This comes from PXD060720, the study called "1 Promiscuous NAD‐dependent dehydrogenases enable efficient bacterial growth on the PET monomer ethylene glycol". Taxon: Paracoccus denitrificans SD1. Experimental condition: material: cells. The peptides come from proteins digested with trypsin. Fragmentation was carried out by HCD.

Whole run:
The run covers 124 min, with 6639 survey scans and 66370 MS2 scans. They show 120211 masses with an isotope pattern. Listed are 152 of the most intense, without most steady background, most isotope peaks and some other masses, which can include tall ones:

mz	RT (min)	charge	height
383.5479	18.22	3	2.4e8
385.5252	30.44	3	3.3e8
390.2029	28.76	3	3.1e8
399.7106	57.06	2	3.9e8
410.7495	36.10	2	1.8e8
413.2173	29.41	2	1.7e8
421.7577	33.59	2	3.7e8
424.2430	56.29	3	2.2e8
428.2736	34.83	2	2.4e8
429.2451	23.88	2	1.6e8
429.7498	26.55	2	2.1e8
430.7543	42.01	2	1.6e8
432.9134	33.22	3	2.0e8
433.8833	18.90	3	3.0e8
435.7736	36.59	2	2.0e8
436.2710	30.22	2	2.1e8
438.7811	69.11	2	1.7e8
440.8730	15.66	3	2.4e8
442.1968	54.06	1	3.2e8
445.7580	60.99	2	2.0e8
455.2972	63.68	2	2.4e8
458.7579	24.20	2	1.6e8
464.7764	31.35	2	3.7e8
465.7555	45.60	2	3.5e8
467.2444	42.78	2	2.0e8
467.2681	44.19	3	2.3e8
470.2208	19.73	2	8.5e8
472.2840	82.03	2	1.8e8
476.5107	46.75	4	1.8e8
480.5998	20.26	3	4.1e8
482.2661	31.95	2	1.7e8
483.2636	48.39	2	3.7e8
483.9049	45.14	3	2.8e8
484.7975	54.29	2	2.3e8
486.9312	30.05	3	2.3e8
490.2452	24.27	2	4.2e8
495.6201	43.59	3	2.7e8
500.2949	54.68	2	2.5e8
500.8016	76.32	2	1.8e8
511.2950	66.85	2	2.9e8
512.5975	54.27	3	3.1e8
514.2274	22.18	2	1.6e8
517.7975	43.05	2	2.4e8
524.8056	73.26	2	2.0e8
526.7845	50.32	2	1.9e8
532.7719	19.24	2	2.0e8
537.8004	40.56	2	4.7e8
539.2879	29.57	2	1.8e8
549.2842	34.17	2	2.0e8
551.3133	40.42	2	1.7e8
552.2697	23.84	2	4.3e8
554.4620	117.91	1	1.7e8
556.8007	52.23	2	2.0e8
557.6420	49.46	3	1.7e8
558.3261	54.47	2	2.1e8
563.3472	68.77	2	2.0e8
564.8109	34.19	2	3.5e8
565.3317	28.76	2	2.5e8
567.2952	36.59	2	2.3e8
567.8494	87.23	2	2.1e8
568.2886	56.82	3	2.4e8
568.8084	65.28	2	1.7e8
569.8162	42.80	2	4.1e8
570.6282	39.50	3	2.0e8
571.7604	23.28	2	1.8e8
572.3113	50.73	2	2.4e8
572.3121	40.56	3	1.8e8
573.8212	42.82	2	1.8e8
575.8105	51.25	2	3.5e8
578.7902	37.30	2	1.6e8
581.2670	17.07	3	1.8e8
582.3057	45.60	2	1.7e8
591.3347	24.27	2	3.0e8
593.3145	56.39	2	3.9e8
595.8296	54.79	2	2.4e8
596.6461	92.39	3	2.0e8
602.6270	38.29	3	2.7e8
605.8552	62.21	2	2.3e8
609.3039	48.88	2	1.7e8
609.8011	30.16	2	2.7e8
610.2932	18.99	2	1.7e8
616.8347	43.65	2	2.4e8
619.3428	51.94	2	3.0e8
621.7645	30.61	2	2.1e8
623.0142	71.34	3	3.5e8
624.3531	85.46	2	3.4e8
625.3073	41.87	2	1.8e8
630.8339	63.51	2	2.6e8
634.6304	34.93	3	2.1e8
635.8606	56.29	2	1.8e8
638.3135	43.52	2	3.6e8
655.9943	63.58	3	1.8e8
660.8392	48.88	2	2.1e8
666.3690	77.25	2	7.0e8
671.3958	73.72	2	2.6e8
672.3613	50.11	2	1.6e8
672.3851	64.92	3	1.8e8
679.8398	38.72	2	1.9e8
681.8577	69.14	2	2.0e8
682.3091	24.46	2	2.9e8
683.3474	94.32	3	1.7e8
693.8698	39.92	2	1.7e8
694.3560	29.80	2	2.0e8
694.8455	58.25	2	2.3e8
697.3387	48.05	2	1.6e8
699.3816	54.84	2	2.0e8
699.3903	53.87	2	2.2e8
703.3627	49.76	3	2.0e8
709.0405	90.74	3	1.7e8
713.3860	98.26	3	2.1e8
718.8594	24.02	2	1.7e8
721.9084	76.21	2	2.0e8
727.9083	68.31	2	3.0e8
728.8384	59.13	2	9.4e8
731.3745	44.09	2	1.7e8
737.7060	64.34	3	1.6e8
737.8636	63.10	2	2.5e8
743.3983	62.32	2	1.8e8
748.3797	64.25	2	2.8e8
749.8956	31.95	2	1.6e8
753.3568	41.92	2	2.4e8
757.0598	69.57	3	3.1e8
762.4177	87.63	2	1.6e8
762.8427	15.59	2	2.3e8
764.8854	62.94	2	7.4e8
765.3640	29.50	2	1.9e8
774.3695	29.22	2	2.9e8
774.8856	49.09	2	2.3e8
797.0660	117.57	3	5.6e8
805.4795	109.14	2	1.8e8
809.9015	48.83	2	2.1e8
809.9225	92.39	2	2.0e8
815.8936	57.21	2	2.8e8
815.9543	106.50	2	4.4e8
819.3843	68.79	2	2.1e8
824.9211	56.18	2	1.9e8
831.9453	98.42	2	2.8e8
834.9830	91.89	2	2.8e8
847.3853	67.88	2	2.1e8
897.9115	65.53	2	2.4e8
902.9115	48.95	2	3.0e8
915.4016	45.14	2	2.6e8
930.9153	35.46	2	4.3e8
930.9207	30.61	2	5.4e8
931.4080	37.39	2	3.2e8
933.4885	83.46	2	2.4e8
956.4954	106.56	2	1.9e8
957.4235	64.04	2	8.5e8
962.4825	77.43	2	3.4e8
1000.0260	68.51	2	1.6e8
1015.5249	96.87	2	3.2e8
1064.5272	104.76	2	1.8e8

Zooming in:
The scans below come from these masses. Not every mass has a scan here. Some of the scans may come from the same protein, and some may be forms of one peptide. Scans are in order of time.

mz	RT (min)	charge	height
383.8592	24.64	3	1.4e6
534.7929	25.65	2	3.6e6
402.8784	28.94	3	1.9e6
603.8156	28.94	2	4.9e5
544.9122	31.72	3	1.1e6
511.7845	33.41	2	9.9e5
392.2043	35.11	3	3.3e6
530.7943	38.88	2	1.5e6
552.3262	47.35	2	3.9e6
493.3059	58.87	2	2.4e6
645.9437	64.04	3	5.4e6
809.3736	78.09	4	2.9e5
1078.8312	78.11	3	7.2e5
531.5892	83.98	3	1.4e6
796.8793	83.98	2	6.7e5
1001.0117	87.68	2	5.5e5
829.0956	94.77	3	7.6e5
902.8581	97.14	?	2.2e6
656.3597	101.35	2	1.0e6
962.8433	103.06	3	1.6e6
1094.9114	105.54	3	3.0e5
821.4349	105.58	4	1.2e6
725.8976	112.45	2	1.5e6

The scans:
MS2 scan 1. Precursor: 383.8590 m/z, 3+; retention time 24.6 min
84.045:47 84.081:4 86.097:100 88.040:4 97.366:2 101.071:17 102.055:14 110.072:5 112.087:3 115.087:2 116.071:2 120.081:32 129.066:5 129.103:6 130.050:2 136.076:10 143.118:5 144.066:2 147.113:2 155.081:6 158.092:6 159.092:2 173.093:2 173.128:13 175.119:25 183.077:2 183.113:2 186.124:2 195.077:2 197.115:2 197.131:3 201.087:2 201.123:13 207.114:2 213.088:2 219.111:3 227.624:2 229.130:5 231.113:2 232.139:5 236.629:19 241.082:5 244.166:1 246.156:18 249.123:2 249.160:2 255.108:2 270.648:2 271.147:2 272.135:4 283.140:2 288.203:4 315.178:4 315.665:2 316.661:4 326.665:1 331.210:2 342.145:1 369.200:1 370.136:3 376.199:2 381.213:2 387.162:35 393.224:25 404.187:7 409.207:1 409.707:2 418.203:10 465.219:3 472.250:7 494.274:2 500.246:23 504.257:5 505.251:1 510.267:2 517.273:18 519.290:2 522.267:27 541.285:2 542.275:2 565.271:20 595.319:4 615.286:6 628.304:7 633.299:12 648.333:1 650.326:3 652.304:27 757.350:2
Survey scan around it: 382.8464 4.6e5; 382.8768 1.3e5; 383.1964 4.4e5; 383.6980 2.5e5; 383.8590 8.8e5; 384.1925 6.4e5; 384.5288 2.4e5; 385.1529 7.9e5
Best match: DRDIQEFAR - 99%
Source protein: 2-octaprenylphenol hydroxylase (Pden_4510, A1BAN0)
Matched peaks: 84.045 Imm-E-18; 86.097 Imm-L/I; 88.040 a1; 101.071 Imm-Q; 102.055 Imm-E; 112.087 Imm-R-17; 120.081 Imm-F; 158.092 y1-17; 175.119 y1; 197.115 y3^2; 219.111 internal-FA; 229.130 y2-17; 246.156 y2; 255.108 b2-17; 272.135 b2; 316.661 y5-18^2; 370.136 b3-17; 376.199 y3-17; 387.162 b3; 393.224 y3; 472.250 a4; 500.246 b4; 504.257 y4-18; 522.267 y4; 628.304 b5; 633.299 y5-17; 650.326 y5; 757.350 b6

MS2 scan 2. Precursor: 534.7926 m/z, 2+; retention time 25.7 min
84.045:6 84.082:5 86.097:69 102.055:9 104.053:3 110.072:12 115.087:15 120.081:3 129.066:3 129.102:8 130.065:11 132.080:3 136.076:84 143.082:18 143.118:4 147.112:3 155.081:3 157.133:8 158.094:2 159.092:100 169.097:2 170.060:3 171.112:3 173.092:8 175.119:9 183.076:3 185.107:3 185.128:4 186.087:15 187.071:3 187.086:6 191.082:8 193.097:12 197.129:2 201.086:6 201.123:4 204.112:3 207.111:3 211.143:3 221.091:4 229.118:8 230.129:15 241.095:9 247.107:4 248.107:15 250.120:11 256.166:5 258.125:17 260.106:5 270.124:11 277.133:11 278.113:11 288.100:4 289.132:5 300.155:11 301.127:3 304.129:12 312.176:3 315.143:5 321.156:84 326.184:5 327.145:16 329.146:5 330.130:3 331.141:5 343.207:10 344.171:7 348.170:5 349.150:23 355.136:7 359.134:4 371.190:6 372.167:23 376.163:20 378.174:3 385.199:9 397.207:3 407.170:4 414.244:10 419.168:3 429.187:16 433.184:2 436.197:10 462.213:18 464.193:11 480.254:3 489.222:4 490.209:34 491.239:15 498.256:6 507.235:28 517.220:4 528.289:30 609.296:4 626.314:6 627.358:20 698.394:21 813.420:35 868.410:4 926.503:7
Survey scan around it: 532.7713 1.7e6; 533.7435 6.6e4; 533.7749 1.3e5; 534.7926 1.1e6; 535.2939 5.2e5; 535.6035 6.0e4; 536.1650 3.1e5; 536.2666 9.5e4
Best match: AALDAVNAPAR - 99%
Source protein: 2-octaprenylphenol hydroxylase (Pden_4510, A1BAN0)
Matched peaks: 86.097 Imm-L/I; 115.087 a2; 143.082 b2; 158.094 y1-17; 175.119 y1; 256.166 b3; 300.155 internal-ALD; 326.184 y3-17; 343.207 y3; 371.190 b4; 414.244 y4; 528.289 y5; 627.358 y6; 698.394 y7; 813.420 y8; 926.503 y9

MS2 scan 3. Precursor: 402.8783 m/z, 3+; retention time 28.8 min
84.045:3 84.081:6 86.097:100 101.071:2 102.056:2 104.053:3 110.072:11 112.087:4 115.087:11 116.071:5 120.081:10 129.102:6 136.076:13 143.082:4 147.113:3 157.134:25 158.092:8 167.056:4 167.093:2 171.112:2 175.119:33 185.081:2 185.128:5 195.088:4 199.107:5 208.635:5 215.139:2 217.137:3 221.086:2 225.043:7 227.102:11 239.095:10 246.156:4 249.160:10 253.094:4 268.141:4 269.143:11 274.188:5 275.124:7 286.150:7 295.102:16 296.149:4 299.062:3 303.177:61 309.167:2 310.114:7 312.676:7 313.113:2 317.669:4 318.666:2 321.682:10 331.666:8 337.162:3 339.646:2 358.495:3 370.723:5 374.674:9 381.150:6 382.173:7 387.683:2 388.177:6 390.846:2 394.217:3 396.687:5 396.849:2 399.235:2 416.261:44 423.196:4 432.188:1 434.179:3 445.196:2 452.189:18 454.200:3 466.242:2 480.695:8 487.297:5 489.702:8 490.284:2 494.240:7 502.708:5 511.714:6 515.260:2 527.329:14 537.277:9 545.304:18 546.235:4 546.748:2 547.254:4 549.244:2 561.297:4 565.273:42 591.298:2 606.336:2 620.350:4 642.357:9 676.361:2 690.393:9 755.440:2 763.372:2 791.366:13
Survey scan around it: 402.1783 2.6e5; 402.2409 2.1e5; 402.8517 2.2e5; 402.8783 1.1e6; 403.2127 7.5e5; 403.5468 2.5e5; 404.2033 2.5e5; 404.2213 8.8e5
Best match: AAGHDLPEIGAR - 99%
Source protein: 2-octaprenylphenol hydroxylase (Pden_4510, A1BAN0)
Matched peaks: 84.045 Imm-E-18; 86.097 Imm-L/I; 102.056 Imm-E; 110.072 Imm-H; 112.087 Imm-R-17; 115.087 a2; 143.082 b2; 158.092 y1-17; 167.093 internal-GH-28; 171.112 internal-IG; 175.119 y1; 195.088 internal-GH; 199.107 internal-PE-28; 208.635 y4^2; 227.102 internal-PE; 246.156 y2; 253.094 internal-HD; 286.150 y3-17; 303.177 y3; 309.167 a4; 310.114 internal-GHD; 312.676 y6-18^2; 321.682 y6^2; 331.666 b7^2; 337.162 b4; 381.150 internal-AGHD; 399.235 y4-17; 416.261 y4; 423.196 internal-GHDL; 434.179 b5-18; 452.189 b5; 537.277 a6; 545.304 y5; 565.273 b6; 642.357 y6; 755.440 y7; 763.372 a8; 791.366 b8

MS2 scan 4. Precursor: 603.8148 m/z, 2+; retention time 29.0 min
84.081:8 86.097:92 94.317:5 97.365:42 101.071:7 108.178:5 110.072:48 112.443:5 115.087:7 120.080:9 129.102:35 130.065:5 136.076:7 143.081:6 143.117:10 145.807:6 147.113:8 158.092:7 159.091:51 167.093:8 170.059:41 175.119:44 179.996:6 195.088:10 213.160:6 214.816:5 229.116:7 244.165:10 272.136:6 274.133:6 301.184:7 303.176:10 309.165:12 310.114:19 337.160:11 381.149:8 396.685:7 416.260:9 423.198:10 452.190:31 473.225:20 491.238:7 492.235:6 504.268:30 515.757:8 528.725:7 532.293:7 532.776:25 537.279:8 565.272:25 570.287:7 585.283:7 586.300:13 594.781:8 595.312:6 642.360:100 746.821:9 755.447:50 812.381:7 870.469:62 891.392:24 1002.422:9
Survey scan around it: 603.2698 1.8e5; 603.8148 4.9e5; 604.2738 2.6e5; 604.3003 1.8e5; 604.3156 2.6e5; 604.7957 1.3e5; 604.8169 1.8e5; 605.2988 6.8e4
The same neutral mass as scan 3, at another charge and at about the same time. Shared peaks include that scan's b4, b5, b6, y1, y3, y4, y6 and y7.
Best match: AAGHDLPEIGAR - 99%
Source protein: 2-octaprenylphenol hydroxylase (Pden_4510, A1BAN0)
Matched peaks: 86.097 Imm-L/I; 110.072 Imm-H; 115.087 a2; 143.081 b2; 158.092 y1-17; 167.093 internal-GH-28; 175.119 y1; 195.088 internal-GH; 229.116 internal-DL; 274.133 b6-18^2; 303.176 y3; 309.165 a4; 310.114 internal-GHD; 337.160 b4; 381.149 internal-AGHD; 416.260 y4; 423.198 internal-GHDL; 452.190 b5; 504.268 y9^2; 532.776 y10^2; 537.279 a6; 565.272 b6; 595.312 precursor-17^2; 642.360 y6; 755.447 y7; 870.469 y8

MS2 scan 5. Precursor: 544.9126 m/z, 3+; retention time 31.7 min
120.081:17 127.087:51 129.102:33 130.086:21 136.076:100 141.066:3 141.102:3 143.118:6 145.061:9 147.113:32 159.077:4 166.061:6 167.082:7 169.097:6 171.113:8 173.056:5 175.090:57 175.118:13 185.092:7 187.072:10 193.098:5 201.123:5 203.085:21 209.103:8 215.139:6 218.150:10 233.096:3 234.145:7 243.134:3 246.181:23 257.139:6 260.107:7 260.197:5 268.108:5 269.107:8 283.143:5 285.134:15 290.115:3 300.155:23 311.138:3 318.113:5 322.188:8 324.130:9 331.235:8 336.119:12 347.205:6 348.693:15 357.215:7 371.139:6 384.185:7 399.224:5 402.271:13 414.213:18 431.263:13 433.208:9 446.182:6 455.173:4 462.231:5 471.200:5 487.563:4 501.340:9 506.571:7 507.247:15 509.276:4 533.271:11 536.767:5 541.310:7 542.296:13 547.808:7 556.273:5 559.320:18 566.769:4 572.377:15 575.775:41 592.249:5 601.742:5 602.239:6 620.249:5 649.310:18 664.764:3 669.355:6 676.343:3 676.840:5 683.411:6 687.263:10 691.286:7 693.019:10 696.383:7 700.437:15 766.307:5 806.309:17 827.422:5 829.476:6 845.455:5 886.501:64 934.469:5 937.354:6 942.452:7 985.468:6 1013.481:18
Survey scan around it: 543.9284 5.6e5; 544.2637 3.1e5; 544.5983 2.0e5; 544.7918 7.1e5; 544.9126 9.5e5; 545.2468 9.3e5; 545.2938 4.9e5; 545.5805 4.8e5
Best match: DGYFHADMHQGNLK - 99%
Source protein: 2-octaprenylphenol hydroxylase (Pden_4510, A1BAN0)
Matched peaks: 120.081 Imm-F; 129.102 y1-18; 130.086 y1-17; 136.076 Imm-Y; 145.061 a2; 147.113 y1; 159.077 internal-AD-28; 173.056 b2; 187.072 internal-AD; 209.103 internal-HA; 257.139 internal-FH-28; 260.197 y2; 269.107 internal-MH; 283.143 internal-YF-28; 285.134 internal-FH; 311.138 internal-YF; 318.113 b3-18; 324.130 internal-HAD; 336.119 b3; 348.693 y6^2; 357.215 y3-17; 414.213 y7^2; 431.263 y4; 433.208 y11^3; 455.173 internal-HADM; 471.200 internal-FHAD; 487.563 y12^3; 506.571 y13^3; 507.247 y9^2; 542.296 y5-17; 559.320 y5; 566.769 y10-18^2; 575.775 y10^2; 592.249 a5; 601.742 b10^2; 602.239 b5-18; 620.249 b5; 649.310 y11^2; 687.263 b12^2; 691.286 b6; 696.383 y6; 806.309 b7; 827.422 y7; 937.354 b8; 942.452 y8; 1013.481 y9
Likely interfering peptide: AMGEQAVALAK [z=2] - 203.085 b2; 218.150 y2; 260.107 b3; 331.235 y3; 402.271 y4; 501.340 y5; 572.377 y6; 700.437 y7; 829.476 y8; 886.501 y9

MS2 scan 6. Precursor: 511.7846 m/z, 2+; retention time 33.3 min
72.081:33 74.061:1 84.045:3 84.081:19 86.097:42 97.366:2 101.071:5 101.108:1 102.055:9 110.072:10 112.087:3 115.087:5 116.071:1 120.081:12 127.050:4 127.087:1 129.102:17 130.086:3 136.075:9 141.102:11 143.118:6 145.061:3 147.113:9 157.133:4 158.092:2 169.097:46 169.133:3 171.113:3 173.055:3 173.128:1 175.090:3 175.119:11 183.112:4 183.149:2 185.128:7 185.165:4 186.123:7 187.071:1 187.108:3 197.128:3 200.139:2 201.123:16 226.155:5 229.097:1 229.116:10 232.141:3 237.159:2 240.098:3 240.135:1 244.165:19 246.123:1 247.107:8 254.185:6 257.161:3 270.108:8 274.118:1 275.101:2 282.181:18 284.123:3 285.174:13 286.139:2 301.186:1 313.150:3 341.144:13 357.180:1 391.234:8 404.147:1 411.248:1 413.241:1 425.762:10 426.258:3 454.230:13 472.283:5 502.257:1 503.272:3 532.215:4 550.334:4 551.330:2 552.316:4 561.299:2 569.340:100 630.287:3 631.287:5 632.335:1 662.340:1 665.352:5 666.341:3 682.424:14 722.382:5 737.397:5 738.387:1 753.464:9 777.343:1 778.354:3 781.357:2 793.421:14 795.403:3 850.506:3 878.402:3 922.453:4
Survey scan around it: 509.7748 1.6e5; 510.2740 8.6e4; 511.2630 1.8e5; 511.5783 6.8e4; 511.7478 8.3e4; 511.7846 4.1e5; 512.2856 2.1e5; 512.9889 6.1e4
Best match: GDPALPPVTR - 99%
Source protein: 2-octaprenylphenol hydroxylase (Pden_4510, A1BAN0)
Matched peaks: 72.081 Imm-V; 74.061 Imm-T; 86.097 Imm-L/I; 112.087 Imm-R-17; 141.102 internal-PA-28; 145.061 a2; 157.133 internal-AL-28; 158.092 y1-17; 169.097 internal-PA; 169.133 internal-PV-28; 173.055 b2; 173.128 internal-VT-28; 175.119 y1; 183.112 internal-VT-18; 185.128 internal-AL; 197.128 internal-PV; 201.123 internal-VT; 270.108 b3; 282.181 internal-PAL; 284.123 internal-DPA; 285.174 y5^2; 313.150 a4; 341.144 b4; 425.762 y8^2; 454.230 b5; 472.283 y4; 503.272 precursor-17^2; 551.330 y5-18; 552.316 y5-17; 569.340 y5; 682.424 y6; 753.464 y7; 850.506 y8

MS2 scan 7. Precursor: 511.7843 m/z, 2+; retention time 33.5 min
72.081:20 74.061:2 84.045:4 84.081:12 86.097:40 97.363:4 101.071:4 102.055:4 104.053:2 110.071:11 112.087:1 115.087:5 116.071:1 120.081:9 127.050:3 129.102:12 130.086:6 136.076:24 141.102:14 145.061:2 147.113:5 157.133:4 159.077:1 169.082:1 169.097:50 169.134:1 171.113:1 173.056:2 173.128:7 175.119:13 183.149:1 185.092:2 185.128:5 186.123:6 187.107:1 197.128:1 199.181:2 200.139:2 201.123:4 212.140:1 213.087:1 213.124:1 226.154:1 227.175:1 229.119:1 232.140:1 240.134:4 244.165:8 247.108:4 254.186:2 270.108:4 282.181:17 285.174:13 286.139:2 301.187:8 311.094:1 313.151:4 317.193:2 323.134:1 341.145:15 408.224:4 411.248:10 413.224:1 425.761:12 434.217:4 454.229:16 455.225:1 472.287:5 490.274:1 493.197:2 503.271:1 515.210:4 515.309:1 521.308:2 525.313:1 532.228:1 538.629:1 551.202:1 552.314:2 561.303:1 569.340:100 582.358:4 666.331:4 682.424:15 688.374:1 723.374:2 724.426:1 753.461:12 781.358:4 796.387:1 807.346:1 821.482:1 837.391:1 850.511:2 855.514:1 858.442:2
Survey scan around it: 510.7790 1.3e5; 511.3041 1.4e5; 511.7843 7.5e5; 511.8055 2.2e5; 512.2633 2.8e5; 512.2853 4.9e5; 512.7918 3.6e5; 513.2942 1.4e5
The same precursor as scan 6 and at about the same time. The peaks in common include that scan's y1, y4, y5, y5^2, y6, y7, y8 and y8^2.
Best match: GDPALPPVTR - 99%
Source protein: 2-octaprenylphenol hydroxylase (Pden_4510, A1BAN0)
Matched peaks: 72.081 Imm-V; 74.061 Imm-T; 86.097 Imm-L/I; 112.087 Imm-R-17; 141.102 internal-PA-28; 145.061 a2; 157.133 internal-AL-28; 169.097 internal-PA; 169.134 internal-PV-28; 173.056 b2; 173.128 internal-VT-28; 175.119 y1; 185.092 internal-DP-28; 185.128 internal-AL; 197.128 internal-PV; 201.123 internal-VT; 213.087 internal-DP; 270.108 b3; 282.181 internal-PAL; 285.174 y5^2; 313.151 a4; 323.134 b4-18; 341.145 b4; 425.761 y8^2; 454.229 b5; 472.287 y4; 503.271 precursor-17^2; 552.314 y5-17; 569.340 y5; 682.424 y6; 753.461 y7; 850.511 y8

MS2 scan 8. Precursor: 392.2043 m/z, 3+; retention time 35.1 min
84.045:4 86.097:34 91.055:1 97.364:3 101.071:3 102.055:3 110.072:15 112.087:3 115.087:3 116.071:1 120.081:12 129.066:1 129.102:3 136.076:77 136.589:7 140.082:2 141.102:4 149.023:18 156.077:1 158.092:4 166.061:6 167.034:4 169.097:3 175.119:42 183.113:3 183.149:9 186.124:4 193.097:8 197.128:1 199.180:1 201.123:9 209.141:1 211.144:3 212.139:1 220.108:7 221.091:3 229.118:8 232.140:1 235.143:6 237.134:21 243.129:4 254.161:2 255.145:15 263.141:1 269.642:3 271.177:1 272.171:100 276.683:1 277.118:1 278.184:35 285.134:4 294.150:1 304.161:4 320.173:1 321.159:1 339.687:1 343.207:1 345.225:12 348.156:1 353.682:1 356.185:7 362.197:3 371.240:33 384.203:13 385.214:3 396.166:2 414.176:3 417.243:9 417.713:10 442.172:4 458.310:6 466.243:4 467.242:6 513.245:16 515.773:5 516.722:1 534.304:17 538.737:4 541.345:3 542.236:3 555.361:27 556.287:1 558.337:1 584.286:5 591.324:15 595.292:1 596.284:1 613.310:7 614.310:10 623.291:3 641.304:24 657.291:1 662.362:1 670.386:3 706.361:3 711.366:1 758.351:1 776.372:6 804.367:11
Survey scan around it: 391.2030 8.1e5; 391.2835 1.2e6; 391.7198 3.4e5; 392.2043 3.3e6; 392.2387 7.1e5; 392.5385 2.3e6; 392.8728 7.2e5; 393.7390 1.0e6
Best match: VHFEAGYVPR - 99%
Source protein: 2-octaprenylphenol hydroxylase (Pden_4510, A1BAN0)
Matched peaks: 84.045 Imm-E-18; 101.071 internal-AG-28; 102.055 Imm-E; 110.072 Imm-H; 112.087 Imm-R-17; 120.081 Imm-F; 129.066 internal-AG; 136.076 Imm-Y; 136.589 y2^2; 158.092 y1-17; 175.119 y1; 186.124 y3^2; 193.097 internal-GY-28; 197.128 internal-VP; 209.141 a2; 221.091 internal-GY; 235.143 internal-YV-28; 237.134 b2; 254.161 y2-18; 255.145 y2-17; 263.141 internal-YV; 272.171 y2; 277.118 internal-FE; 285.134 internal-HF; 321.159 b6^2; 348.156 internal-FEA; 371.240 y3; 384.203 b3; 396.166 internal-HFE-18; 414.176 internal-HFE; 513.245 b4; 534.304 y4; 556.287 a5; 584.286 b5; 591.324 y5; 613.310 a6; 623.291 b6-18; 641.304 b6; 662.362 y6; 776.372 a7; 804.367 b7

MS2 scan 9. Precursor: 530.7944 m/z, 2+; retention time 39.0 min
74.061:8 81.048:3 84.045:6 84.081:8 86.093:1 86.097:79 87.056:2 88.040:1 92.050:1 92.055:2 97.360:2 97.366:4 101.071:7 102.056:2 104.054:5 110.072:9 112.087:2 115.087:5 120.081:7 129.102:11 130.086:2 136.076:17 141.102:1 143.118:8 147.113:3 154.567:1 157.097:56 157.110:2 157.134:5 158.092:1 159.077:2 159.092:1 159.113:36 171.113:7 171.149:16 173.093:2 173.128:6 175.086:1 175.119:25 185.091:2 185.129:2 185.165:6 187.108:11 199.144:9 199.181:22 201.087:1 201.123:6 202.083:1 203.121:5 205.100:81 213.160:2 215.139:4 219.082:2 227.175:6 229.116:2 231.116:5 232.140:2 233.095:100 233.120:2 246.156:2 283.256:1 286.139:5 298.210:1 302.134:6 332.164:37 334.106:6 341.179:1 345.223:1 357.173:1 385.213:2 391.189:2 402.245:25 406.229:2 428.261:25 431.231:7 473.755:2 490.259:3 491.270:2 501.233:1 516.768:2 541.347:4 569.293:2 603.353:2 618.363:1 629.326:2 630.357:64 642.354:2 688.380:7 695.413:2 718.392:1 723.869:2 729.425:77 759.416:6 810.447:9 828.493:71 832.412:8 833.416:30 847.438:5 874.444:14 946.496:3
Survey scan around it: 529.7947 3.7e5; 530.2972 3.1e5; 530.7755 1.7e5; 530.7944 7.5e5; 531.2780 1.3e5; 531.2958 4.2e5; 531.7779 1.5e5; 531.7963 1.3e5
Best match: TMVVVEGVAR - 99%
Source protein: 2-octaprenylphenol hydroxylase (Pden_4510, A1BAN0)
Matched peaks: 74.061 a1; 84.045 Imm-E-18; 102.056 Imm-E; 104.054 Imm-M; 112.087 Imm-R-17; 129.102 internal-GV-28; 143.118 internal-VA-28; 157.097 internal-GV; 157.110 y1-18; 158.092 y1-17; 171.113 internal-VA; 171.149 internal-VV-28; 175.119 y1; 199.144 internal-VV; 201.123 internal-VE-28; 203.121 internal-MV-28; 205.100 a2; 229.116 internal-VE; 231.116 internal-MV; 233.095 b2; 246.156 y2; 286.139 internal-VEG; 298.210 internal-VVV; 332.164 b3; 345.223 y3; 402.245 y4; 431.231 b4; 630.357 y6; 729.425 y7; 828.493 y8

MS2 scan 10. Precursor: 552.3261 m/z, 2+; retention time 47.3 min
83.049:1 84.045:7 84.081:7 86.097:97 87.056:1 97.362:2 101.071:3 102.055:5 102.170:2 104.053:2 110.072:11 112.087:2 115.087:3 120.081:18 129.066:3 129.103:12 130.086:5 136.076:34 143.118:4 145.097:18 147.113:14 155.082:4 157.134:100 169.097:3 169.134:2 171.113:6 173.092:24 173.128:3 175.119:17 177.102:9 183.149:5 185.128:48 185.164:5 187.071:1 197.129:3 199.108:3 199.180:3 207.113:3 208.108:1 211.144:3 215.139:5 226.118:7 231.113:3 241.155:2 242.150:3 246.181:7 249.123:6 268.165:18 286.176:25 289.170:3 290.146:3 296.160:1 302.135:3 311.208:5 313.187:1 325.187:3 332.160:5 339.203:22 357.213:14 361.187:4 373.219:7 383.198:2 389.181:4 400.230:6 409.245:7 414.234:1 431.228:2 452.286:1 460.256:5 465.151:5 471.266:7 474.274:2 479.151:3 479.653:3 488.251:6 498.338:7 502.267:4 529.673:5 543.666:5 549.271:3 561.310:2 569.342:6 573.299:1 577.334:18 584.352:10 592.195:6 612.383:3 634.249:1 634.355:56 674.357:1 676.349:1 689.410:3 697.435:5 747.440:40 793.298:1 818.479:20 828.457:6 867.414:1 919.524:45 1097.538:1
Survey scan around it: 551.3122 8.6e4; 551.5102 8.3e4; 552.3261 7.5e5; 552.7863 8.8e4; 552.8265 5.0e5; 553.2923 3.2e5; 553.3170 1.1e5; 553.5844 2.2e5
Best match: AITALGPAYVK - 99%
Source protein: 2-octaprenylphenol hydroxylase (Pden_4510, A1BAN0)
Matched peaks: 84.081 Imm-K-17; 86.097 Imm-L/I; 129.103 y1-18; 130.086 y1-17; 136.076 Imm-Y; 143.118 internal-LG-28; 145.097 internal-TA-28; 147.113 y1; 155.082 internal-GP; 157.134 a2; 169.097 internal-PA; 171.113 internal-LG; 173.092 internal-TA; 185.128 b2; 197.129 internal-IT-18; 215.139 internal-IT; 226.118 internal-GPA; 242.150 internal-ALG; 246.181 y2; 268.165 b3-18; 286.176 b3; 289.170 y5^2; 332.160 internal-PAY; 339.203 b4-18; 357.213 b4; 389.181 internal-GPAY; 409.245 y3; 431.228 internal-PAYV; 452.286 b5-18; 577.334 y5; 634.355 y6; 747.440 y7; 818.479 y8; 919.524 y9
Likely interfering peptide: YEDGEQAYILAPQR [z=3] - 175.119 y1; 400.230 y3; 471.266 y4; 584.352 y5; 697.435 y6; 793.298 b7

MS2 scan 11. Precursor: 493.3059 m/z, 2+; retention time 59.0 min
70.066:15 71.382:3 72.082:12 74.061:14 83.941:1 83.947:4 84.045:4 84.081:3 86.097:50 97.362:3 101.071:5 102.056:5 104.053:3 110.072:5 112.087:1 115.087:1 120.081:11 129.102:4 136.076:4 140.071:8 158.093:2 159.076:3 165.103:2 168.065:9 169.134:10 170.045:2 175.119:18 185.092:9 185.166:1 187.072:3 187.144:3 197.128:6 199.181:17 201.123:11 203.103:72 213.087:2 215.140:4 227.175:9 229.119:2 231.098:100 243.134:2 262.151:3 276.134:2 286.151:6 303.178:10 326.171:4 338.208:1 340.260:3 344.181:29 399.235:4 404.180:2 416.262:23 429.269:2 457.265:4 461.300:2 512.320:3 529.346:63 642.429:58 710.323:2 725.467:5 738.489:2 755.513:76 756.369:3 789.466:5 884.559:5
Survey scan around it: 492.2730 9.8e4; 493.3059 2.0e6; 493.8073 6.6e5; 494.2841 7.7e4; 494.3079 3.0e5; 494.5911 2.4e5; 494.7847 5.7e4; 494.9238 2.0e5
Best match: TELILLQR - 99%
Source protein: 2-octaprenylphenol hydroxylase (Pden_4510, A1BAN0)
Matched peaks: 74.061 a1; 84.045 Imm-E-18; 86.097 Imm-L/I; 101.071 Imm-Q; 102.056 Imm-E; 112.087 Imm-R-17; 158.093 y1-17; 175.119 y1; 199.181 internal-LI-28; 203.103 a2; 213.087 b2-18; 215.140 internal-EL-28; 227.175 internal-LI; 231.098 b2; 243.134 internal-EL; 286.151 y2-17; 303.178 y2; 326.171 b3-18; 340.260 internal-LIL; 344.181 b3; 399.235 y3-17; 416.262 y3; 429.269 a4; 457.265 b4; 512.320 y4-17; 529.346 y4; 642.429 y5; 738.489 y6-17; 755.513 y6; 884.559 y7

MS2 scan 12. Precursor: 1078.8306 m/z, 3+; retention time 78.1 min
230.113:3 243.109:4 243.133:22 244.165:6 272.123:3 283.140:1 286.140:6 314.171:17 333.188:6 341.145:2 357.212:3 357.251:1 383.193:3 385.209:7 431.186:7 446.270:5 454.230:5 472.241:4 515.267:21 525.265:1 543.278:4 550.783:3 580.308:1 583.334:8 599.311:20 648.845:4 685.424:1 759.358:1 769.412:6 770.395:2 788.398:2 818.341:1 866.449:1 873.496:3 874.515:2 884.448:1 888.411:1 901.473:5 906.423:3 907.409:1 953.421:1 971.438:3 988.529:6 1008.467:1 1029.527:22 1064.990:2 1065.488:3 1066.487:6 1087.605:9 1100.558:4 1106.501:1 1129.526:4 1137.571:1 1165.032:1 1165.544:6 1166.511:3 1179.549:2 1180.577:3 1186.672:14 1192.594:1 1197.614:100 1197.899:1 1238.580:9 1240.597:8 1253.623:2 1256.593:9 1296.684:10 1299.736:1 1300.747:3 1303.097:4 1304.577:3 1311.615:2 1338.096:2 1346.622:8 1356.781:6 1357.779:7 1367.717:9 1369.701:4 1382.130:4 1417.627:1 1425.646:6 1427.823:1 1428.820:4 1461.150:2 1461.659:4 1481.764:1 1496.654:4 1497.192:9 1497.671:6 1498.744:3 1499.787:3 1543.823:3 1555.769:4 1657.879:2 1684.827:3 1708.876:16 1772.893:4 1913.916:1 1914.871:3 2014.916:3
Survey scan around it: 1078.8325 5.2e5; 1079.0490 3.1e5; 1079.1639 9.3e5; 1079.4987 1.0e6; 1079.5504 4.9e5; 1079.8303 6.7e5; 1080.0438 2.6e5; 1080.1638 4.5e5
Best match: LEAASASEFAENTGGDEGMAVPAPYWHLSAR - 99%
Source protein: 2-octaprenylphenol hydroxylase (Pden_4510, A1BAN0)
Matched peaks: 230.113 internal-AAS; 243.133 b2; 272.123 internal-EAA; 314.171 b3; 333.188 y3; 357.212 a4; 385.209 b4; 446.270 y4; 454.230 b5-18; 472.241 b5; 515.267 y8^2; 525.265 b6-18; 543.278 b6; 550.783 y9^2; 583.334 y5; 599.311 y10^2; 648.845 y11^2; 759.358 b8; 769.412 y6; 888.411 b9-18; 906.423 b9; 1029.527 y8; 1064.990 y20^2; 1065.488 y20^2+i; 1100.558 y9; 1106.501 b11; 1129.526 y21^2; 1165.032 y22^2; 1180.577 y10-17; 1197.614 y10; 1238.580 y23^2; 1296.684 y11; 1303.097 y24^2; 1304.577 b13-17; 1338.096 y25-17^2; 1346.622 y25^2; 1367.717 y12; 1382.130 y26^2; 1417.627 b15-18; 1425.646 y27^2; 1461.150 y28^2; 1461.659 y28^2+i; 1481.764 y13-17; 1496.654 y29^2; 1498.744 y13; 1555.769 y14; 1684.827 y15; 1913.916 y18; 2014.916 y19

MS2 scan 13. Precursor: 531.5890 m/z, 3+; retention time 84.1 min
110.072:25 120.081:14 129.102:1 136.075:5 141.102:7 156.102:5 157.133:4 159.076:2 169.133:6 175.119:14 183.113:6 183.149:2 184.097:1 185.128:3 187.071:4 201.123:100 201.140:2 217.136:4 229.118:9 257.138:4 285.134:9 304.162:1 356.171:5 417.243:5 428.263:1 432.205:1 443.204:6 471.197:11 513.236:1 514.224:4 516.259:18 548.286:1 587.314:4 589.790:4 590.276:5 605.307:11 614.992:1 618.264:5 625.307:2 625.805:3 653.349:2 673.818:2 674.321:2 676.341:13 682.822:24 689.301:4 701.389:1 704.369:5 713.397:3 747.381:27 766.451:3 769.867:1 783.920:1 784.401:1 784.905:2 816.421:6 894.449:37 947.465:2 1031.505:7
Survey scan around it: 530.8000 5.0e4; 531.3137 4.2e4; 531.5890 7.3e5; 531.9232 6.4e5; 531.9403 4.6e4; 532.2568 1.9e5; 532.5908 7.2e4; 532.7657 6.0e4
Best match: DIDAFHFAAGMIER - 99%
Source protein: 2-octaprenylphenol hydroxylase (Pden_4510, A1BAN0)
Matched peaks: 110.072 Imm-H; 120.081 Imm-F; 159.076 internal-DA-28; 175.119 y1; 187.071 internal-DA; 201.123 a2; 229.118 b2; 257.138 internal-FH-28; 285.134 internal-FH; 304.162 y2; 356.171 internal-AFH; 417.243 y3; 432.205 internal-FHF; 471.197 internal-DAFH; 516.259 y9^2; 548.286 y4; 589.790 y10^2; 605.307 y5; 625.307 y11^2; 673.818 y12-18^2; 674.321 y12-18^2+i; 676.341 y6; 682.822 y12^2; 747.381 y7; 894.449 y8; 1031.505 y9

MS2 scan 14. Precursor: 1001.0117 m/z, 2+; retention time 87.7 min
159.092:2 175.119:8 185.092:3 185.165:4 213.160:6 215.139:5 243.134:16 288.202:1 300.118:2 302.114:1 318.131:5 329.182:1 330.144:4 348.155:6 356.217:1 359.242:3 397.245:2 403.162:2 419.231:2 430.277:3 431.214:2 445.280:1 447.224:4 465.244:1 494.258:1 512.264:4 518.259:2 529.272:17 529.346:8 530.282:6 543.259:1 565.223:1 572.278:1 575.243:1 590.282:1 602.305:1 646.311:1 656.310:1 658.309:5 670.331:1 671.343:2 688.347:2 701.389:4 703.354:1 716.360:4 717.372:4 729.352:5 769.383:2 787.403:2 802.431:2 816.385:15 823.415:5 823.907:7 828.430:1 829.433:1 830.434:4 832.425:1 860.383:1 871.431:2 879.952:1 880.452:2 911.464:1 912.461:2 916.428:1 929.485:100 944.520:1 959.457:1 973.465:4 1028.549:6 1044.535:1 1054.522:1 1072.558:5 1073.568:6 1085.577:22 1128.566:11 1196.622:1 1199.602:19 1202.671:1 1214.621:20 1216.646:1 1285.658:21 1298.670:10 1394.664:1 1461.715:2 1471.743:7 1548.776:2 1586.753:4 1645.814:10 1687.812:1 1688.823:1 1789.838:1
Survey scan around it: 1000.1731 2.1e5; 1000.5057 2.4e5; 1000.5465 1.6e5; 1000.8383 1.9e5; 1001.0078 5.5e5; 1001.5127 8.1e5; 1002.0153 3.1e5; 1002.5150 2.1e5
Best match: VLTTDWAEGVPMGDVAALR - 99%
Source protein: 2-octaprenylphenol hydroxylase (Pden_4510, A1BAN0)
Matched peaks: 159.092 Imm-W; 175.119 y1; 185.165 a2; 213.160 b2; 215.139 internal-LT; 288.202 y2; 300.118 internal-TTD-18; 302.114 internal-DW; 318.131 internal-TTD; 359.242 y3; 397.245 b4-18; 403.162 internal-TDW; 430.277 y4; 431.214 internal-LTTD; 465.244 y9^2; 512.264 b5-18; 529.346 y5; 530.282 b5; 701.389 y7; 716.360 b6; 769.383 b7-18; 787.403 b7; 832.425 y8; 911.464 y9-18; 912.461 y9-17; 916.428 b8; 929.485 y9; 973.465 b9; 1028.549 y10; 1054.522 b10-18; 1085.577 y11; 1196.622 y12-18; 1214.621 y12; 1285.658 y13; 1471.743 y14; 1586.753 y15; 1687.812 y16; 1688.823 y16+i

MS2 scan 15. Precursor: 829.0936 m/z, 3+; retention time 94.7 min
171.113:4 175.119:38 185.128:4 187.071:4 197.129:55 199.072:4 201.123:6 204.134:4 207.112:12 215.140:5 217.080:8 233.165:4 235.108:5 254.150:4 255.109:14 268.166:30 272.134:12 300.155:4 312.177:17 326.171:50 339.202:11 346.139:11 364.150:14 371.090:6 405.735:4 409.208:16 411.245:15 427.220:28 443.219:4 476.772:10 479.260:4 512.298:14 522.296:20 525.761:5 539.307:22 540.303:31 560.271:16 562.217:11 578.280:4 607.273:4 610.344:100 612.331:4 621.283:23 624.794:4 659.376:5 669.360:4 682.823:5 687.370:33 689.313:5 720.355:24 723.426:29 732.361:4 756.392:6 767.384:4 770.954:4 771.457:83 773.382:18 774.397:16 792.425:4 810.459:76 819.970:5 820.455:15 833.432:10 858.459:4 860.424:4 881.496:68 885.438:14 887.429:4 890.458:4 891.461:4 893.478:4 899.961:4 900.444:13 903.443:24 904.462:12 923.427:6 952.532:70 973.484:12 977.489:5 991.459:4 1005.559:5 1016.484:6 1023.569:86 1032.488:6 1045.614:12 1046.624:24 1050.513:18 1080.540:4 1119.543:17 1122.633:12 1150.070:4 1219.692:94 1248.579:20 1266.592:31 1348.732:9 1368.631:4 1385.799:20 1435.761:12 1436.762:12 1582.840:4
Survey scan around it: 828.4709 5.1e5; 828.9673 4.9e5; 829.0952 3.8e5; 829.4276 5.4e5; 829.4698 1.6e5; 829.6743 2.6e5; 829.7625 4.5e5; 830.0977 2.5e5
Best match: PVETLFSEFSEPVAAASIAQVHR - 99%
Source protein: 2-octaprenylphenol hydroxylase (Pden_4510, A1BAN0)
Matched peaks: 171.113 internal-VA; 175.119 y1; 185.128 internal-IA; 197.129 b2; 199.072 internal-SE-18; 201.123 internal-SI; 207.112 internal-FS-28; 215.140 internal-TL; 217.080 internal-SE; 235.108 internal-FS; 268.166 internal-PVA; 312.177 y2; 326.171 b3; 339.202 internal-PVAA; 346.139 internal-FSE-18; 364.150 internal-FSE; 405.735 y7^2; 409.208 b4-18; 411.245 y3; 427.220 b4; 476.772 y9^2; 522.296 b5-18; 539.307 y4; 540.303 b5; 610.344 y5; 659.376 a6; 669.360 b6-18; 687.370 b6; 723.426 y6; 756.392 b7-18; 774.397 b7; 810.459 y7; 881.496 y8; 885.438 b8-18; 899.961 y17^2; 903.443 b8; 952.532 y9; 973.484 y18^2; 1005.559 y10-18; 1023.569 y10; 1050.513 b9; 1119.543 b10-18; 1122.633 y11; 1219.692 y12; 1248.579 b11-18; 1266.592 b11; 1348.732 y13; 1435.761 y14; 1436.762 y14+i; 1582.840 y15

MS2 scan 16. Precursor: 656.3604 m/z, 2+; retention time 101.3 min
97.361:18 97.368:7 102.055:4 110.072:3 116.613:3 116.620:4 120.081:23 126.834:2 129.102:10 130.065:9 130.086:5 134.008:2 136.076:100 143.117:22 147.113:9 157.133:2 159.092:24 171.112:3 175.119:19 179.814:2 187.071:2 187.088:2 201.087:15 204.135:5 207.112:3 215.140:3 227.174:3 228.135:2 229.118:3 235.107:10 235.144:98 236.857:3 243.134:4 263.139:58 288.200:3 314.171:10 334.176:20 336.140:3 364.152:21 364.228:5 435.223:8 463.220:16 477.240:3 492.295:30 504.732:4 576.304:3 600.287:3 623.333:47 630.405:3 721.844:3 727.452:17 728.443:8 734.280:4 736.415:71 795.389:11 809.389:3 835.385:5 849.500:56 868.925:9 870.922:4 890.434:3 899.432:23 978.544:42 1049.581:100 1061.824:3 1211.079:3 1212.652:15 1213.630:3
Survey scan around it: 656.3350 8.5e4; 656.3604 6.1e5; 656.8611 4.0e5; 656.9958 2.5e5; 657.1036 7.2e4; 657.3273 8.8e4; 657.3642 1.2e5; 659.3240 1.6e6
Best match: VYAEILMGFIR - 99%
Source protein: 2-octaprenylphenol hydroxylase (Pden_4510, A1BAN0)
Matched peaks: 102.055 Imm-E; 120.081 Imm-F; 136.076 Imm-Y; 175.119 y1; 201.087 internal-AE; 207.112 internal-YA-28; 215.140 internal-EI-28; 227.174 internal-IL; 235.107 internal-YA; 235.144 a2; 243.134 internal-EI; 263.139 b2; 288.200 y2; 314.171 internal-AEI; 334.176 b3; 336.140 internal-MGF; 364.152 internal-YAE; 435.223 a4; 463.220 b4; 492.295 y4; 576.304 b5; 623.333 y5; 736.415 y6; 849.500 y7; 978.544 y8; 1049.581 y9; 1212.652 y10

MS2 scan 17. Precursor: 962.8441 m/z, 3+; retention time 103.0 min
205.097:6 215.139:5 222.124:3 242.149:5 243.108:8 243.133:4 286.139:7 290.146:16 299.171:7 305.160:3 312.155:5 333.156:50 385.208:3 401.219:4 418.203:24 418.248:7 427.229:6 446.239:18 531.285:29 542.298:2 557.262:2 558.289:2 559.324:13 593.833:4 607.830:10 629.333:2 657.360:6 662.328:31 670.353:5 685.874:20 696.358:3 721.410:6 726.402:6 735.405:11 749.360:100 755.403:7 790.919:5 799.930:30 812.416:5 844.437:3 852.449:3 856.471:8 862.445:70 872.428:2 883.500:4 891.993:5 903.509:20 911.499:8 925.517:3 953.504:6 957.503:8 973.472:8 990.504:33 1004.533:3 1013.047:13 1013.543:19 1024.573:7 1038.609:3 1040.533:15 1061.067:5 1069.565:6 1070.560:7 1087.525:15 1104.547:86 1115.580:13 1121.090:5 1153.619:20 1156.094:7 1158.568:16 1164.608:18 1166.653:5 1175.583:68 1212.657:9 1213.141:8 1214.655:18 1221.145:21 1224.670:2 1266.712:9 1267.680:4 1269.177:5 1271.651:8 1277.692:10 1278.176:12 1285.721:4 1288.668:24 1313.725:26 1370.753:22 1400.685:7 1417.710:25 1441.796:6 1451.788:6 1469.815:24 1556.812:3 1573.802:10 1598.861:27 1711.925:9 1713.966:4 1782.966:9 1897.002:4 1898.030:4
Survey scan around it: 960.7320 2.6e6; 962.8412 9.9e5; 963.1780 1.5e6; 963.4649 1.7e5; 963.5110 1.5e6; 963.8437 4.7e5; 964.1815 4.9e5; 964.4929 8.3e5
Best match: FGQILSTRPDVVGVELANQLSMLQDR - 99%
Source protein: 2-octaprenylphenol hydroxylase (Pden_4510, A1BAN0)
Matched peaks: 205.097 b2; 215.139 internal-EL-28; 242.149 internal-QI; 243.108 internal-NQ; 243.133 internal-EL; 286.139 internal-GVE; 290.146 y2; 299.171 internal-GQI; 305.160 a3; 312.155 internal-PDV; 333.156 b3; 385.208 internal-VGVE; 418.203 y3; 418.248 a4; 427.229 internal-LANQ; 446.239 b4; 531.285 y4; 542.298 b5-17; 558.289 b10^2; 559.324 b5; 607.830 b11^2; 629.333 b6-17; 657.360 b12^2; 662.328 y5; 685.874 b13^2; 726.402 b14-18^2; 735.405 b14^2; 749.360 y6; 790.919 b15-18^2; 799.930 b15^2; 844.437 y7-18; 856.471 b16^2; 862.445 y7; 891.993 b17^2; 903.509 b8; 973.472 y8-17; 990.504 y8; 1004.533 b19-17^2; 1013.047 b19^2; 1013.543 b19^2+i; 1061.067 b20-17^2; 1070.560 y19^2; 1087.525 y9-17; 1104.547 y9; 1115.580 b10; 1121.090 y20^2; 1156.094 y21-17^2; 1158.568 y10-17; 1164.608 y21^2; 1175.583 y10; 1214.655 b11; 1221.145 y22^2; 1269.177 y23-17^2; 1271.651 y11-17; 1277.692 y23^2; 1285.721 a12; 1288.668 y11; 1313.725 b12; 1370.753 b13; 1400.685 y12-17; 1417.710 y12; 1451.788 b14-18; 1469.815 b14; 1573.802 y14; 1598.861 b15; 1711.925 b16; 1782.966 b17; 1897.002 b18

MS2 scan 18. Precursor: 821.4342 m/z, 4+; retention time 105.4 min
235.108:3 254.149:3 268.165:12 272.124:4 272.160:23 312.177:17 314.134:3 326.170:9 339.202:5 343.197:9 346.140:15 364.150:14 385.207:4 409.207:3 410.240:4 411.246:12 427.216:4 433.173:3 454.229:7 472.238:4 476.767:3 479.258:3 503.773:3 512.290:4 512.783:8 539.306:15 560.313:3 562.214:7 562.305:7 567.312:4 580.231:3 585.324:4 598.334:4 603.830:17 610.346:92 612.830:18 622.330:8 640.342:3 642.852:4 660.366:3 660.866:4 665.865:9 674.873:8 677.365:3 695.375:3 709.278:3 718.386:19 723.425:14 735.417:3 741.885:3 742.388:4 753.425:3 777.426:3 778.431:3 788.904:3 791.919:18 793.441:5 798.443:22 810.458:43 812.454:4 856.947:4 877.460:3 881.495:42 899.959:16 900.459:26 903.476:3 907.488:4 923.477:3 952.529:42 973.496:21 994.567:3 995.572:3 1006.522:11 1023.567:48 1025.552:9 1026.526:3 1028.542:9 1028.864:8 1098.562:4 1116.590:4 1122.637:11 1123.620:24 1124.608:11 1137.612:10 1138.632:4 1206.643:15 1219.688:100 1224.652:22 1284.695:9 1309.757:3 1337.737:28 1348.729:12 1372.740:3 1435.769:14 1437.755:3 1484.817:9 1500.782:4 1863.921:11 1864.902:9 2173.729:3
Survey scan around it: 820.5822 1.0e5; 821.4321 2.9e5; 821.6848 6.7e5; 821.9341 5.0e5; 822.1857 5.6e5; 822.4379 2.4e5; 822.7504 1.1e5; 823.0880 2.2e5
Compared with scan 15, the neutral mass is about 797.45 Da heavier. Recurring here: that scan's y9^2, y10, y11, y12, y13, y14, y17^2 and y18^2. Shifted by that mass: that scan's b2 to 994.567 (b10 here), b3 to 1123.620 (b11 here), b4 to 1224.652 (b12 here), b5 to 1337.737 (b13 here), b6 to 1484.817 (b14 here).
Best match: TVAAELGRPVETLFSEFSEPVAAASIAQVHR - 99%
Source protein: 2-octaprenylphenol hydroxylase (Pden_4510, A1BAN0)
Matched peaks: 235.108 internal-FS; 254.149 b3-18; 268.165 internal-PVA; 272.124 internal-AAE; 272.160 b3; 312.177 y2; 314.134 internal-SEP; 326.170 internal-PVE; 339.202 internal-PVAA; 343.197 b4; 346.140 internal-FSE-18; 364.150 internal-FSE; 385.207 internal-AAEL; 410.240 internal-PVAAA; 411.246 y3; 427.216 internal-PVET; 454.229 b5-18; 472.238 b5; 476.767 y9^2; 479.258 y14^3; 503.773 y10-17^2; 512.290 y10^2; 539.306 y4; 562.305 b11^2; 567.312 b6-18; 585.324 b6; 603.830 b12-18^2; 610.346 y5; 612.830 b12^2; 660.366 b13-18^2; 660.866 b13-17^2; 665.865 y13-18^2; 674.873 y13^2; 718.386 y14^2; 723.425 y6; 777.426 b15-18^2; 791.919 y15^2; 793.441 y7-17; 798.443 b8; 810.458 y7; 881.495 y8; 899.959 y17^2; 900.459 y17^2+i; 952.529 y9; 973.496 y18^2; 994.567 b10; 995.572 b10+i; 1023.567 y10; 1122.637 y11; 1123.620 b11; 1206.643 b12-18; 1219.688 y12; 1224.652 b12; 1337.737 b13; 1348.729 y13; 1435.769 y14; 1484.817 b14

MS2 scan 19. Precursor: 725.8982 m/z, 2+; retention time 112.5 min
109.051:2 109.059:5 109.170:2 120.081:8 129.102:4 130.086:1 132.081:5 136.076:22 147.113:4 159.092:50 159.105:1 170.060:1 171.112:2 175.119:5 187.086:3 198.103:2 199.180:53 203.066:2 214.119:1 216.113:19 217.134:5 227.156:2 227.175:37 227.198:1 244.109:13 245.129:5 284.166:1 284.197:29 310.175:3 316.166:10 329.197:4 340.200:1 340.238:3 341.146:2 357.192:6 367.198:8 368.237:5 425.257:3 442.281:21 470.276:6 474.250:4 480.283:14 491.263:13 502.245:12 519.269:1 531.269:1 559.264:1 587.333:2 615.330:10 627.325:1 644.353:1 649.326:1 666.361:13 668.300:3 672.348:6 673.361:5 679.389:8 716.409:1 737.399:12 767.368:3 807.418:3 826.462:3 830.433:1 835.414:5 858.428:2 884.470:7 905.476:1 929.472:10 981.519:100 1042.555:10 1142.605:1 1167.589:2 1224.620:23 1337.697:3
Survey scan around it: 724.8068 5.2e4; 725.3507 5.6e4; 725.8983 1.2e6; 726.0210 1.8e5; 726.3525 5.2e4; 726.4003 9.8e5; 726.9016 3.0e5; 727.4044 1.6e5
Best match: ILGWPFAWLGYK - 99%
Source protein: 2-octaprenylphenol hydroxylase (Pden_4510, A1BAN0)
Matched peaks: 120.081 Imm-F; 129.102 y1-18; 130.086 y1-17; 136.076 Imm-Y; 147.113 y1; 159.092 Imm-W; 171.112 internal-LG; 199.180 a2; 216.113 internal-GW-28; 217.134 internal-PF-28; 227.175 b2; 244.109 internal-GW; 245.129 internal-PF; 284.197 b3; 310.175 y2; 316.166 internal-PFA; 357.192 internal-LGW; 367.198 y3; 442.281 a4; 470.276 b4; 480.283 y4; 491.263 y8^2; 502.245 internal-WPFA; 615.330 internal-PFAWL; 666.361 y5; 672.348 internal-PFAWLG; 737.399 y6; 884.470 y7; 981.519 y8; 1167.589 y9; 1224.620 y10; 1337.697 y11

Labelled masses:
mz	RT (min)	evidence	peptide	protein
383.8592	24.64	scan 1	DRDIQEFAR	2-octaprenylphenol hydroxylase (A1BAN0)
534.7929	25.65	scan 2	AALDAVNAPAR	2-octaprenylphenol hydroxylase (A1BAN0)
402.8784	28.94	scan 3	AAGHDLPEIGAR	2-octaprenylphenol hydroxylase (A1BAN0)
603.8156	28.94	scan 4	AAGHDLPEIGAR	2-octaprenylphenol hydroxylase (A1BAN0)
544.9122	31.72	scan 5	DGYFHADMHQGNLK	2-octaprenylphenol hydroxylase (A1BAN0)
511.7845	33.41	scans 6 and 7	GDPALPPVTR	2-octaprenylphenol hydroxylase (A1BAN0)
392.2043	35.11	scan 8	VHFEAGYVPR	2-octaprenylphenol hydroxylase (A1BAN0)
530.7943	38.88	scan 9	TMVVVEGVAR	2-octaprenylphenol hydroxylase (A1BAN0)
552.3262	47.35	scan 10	AITALGPAYVK	2-octaprenylphenol hydroxylase (A1BAN0)
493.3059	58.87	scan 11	TELILLQR	2-octaprenylphenol hydroxylase (A1BAN0)
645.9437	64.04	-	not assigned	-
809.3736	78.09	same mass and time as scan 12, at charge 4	LEAASASEFAENTGGDEGMAVPAPYWHLSAR	2-octaprenylphenol hydroxylase (A1BAN0)
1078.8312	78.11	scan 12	LEAASASEFAENTGGDEGMAVPAPYWHLSAR	2-octaprenylphenol hydroxylase (A1BAN0)
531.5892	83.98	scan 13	DIDAFHFAAGMIER	2-octaprenylphenol hydroxylase (A1BAN0)
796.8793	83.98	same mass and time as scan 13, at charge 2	DIDAFHFAAGMIER	2-octaprenylphenol hydroxylase (A1BAN0)
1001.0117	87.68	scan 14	VLTTDWAEGVPMGDVAALR	2-octaprenylphenol hydroxylase (A1BAN0)
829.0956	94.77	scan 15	PVETLFSEFSEPVAAASIAQVHR	2-octaprenylphenol hydroxylase (A1BAN0)
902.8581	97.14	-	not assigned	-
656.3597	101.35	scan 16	VYAEILMGFIR	2-octaprenylphenol hydroxylase (A1BAN0)
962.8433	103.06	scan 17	FGQILSTRPDVVGVELANQLSMLQDR	2-octaprenylphenol hydroxylase (A1BAN0)
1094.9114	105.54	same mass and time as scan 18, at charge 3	TVAAELGRPVETLFSEFSEPVAAASIAQVHR	2-octaprenylphenol hydroxylase (A1BAN0)
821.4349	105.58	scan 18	TVAAELGRPVETLFSEFSEPVAAASIAQVHR	2-octaprenylphenol hydroxylase (A1BAN0)
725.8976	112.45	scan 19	ILGWPFAWLGYK	2-octaprenylphenol hydroxylase (A1BAN0)

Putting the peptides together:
- Scans 1, 2, 3, 4, 5, 6, 7, 8, 9, 10, 11, 12, 13, 14, 15, 16, 17, 18 and 19: 17 peptides of 2-octaprenylphenol hydroxylase (Pden_4510, A1BAN0). These scans cover residues 25-35, 42-100, 112-142, 168-181, 210-240, 242-272, 284-297, 322-332, 341-359 and 398-415 of its 511 residues.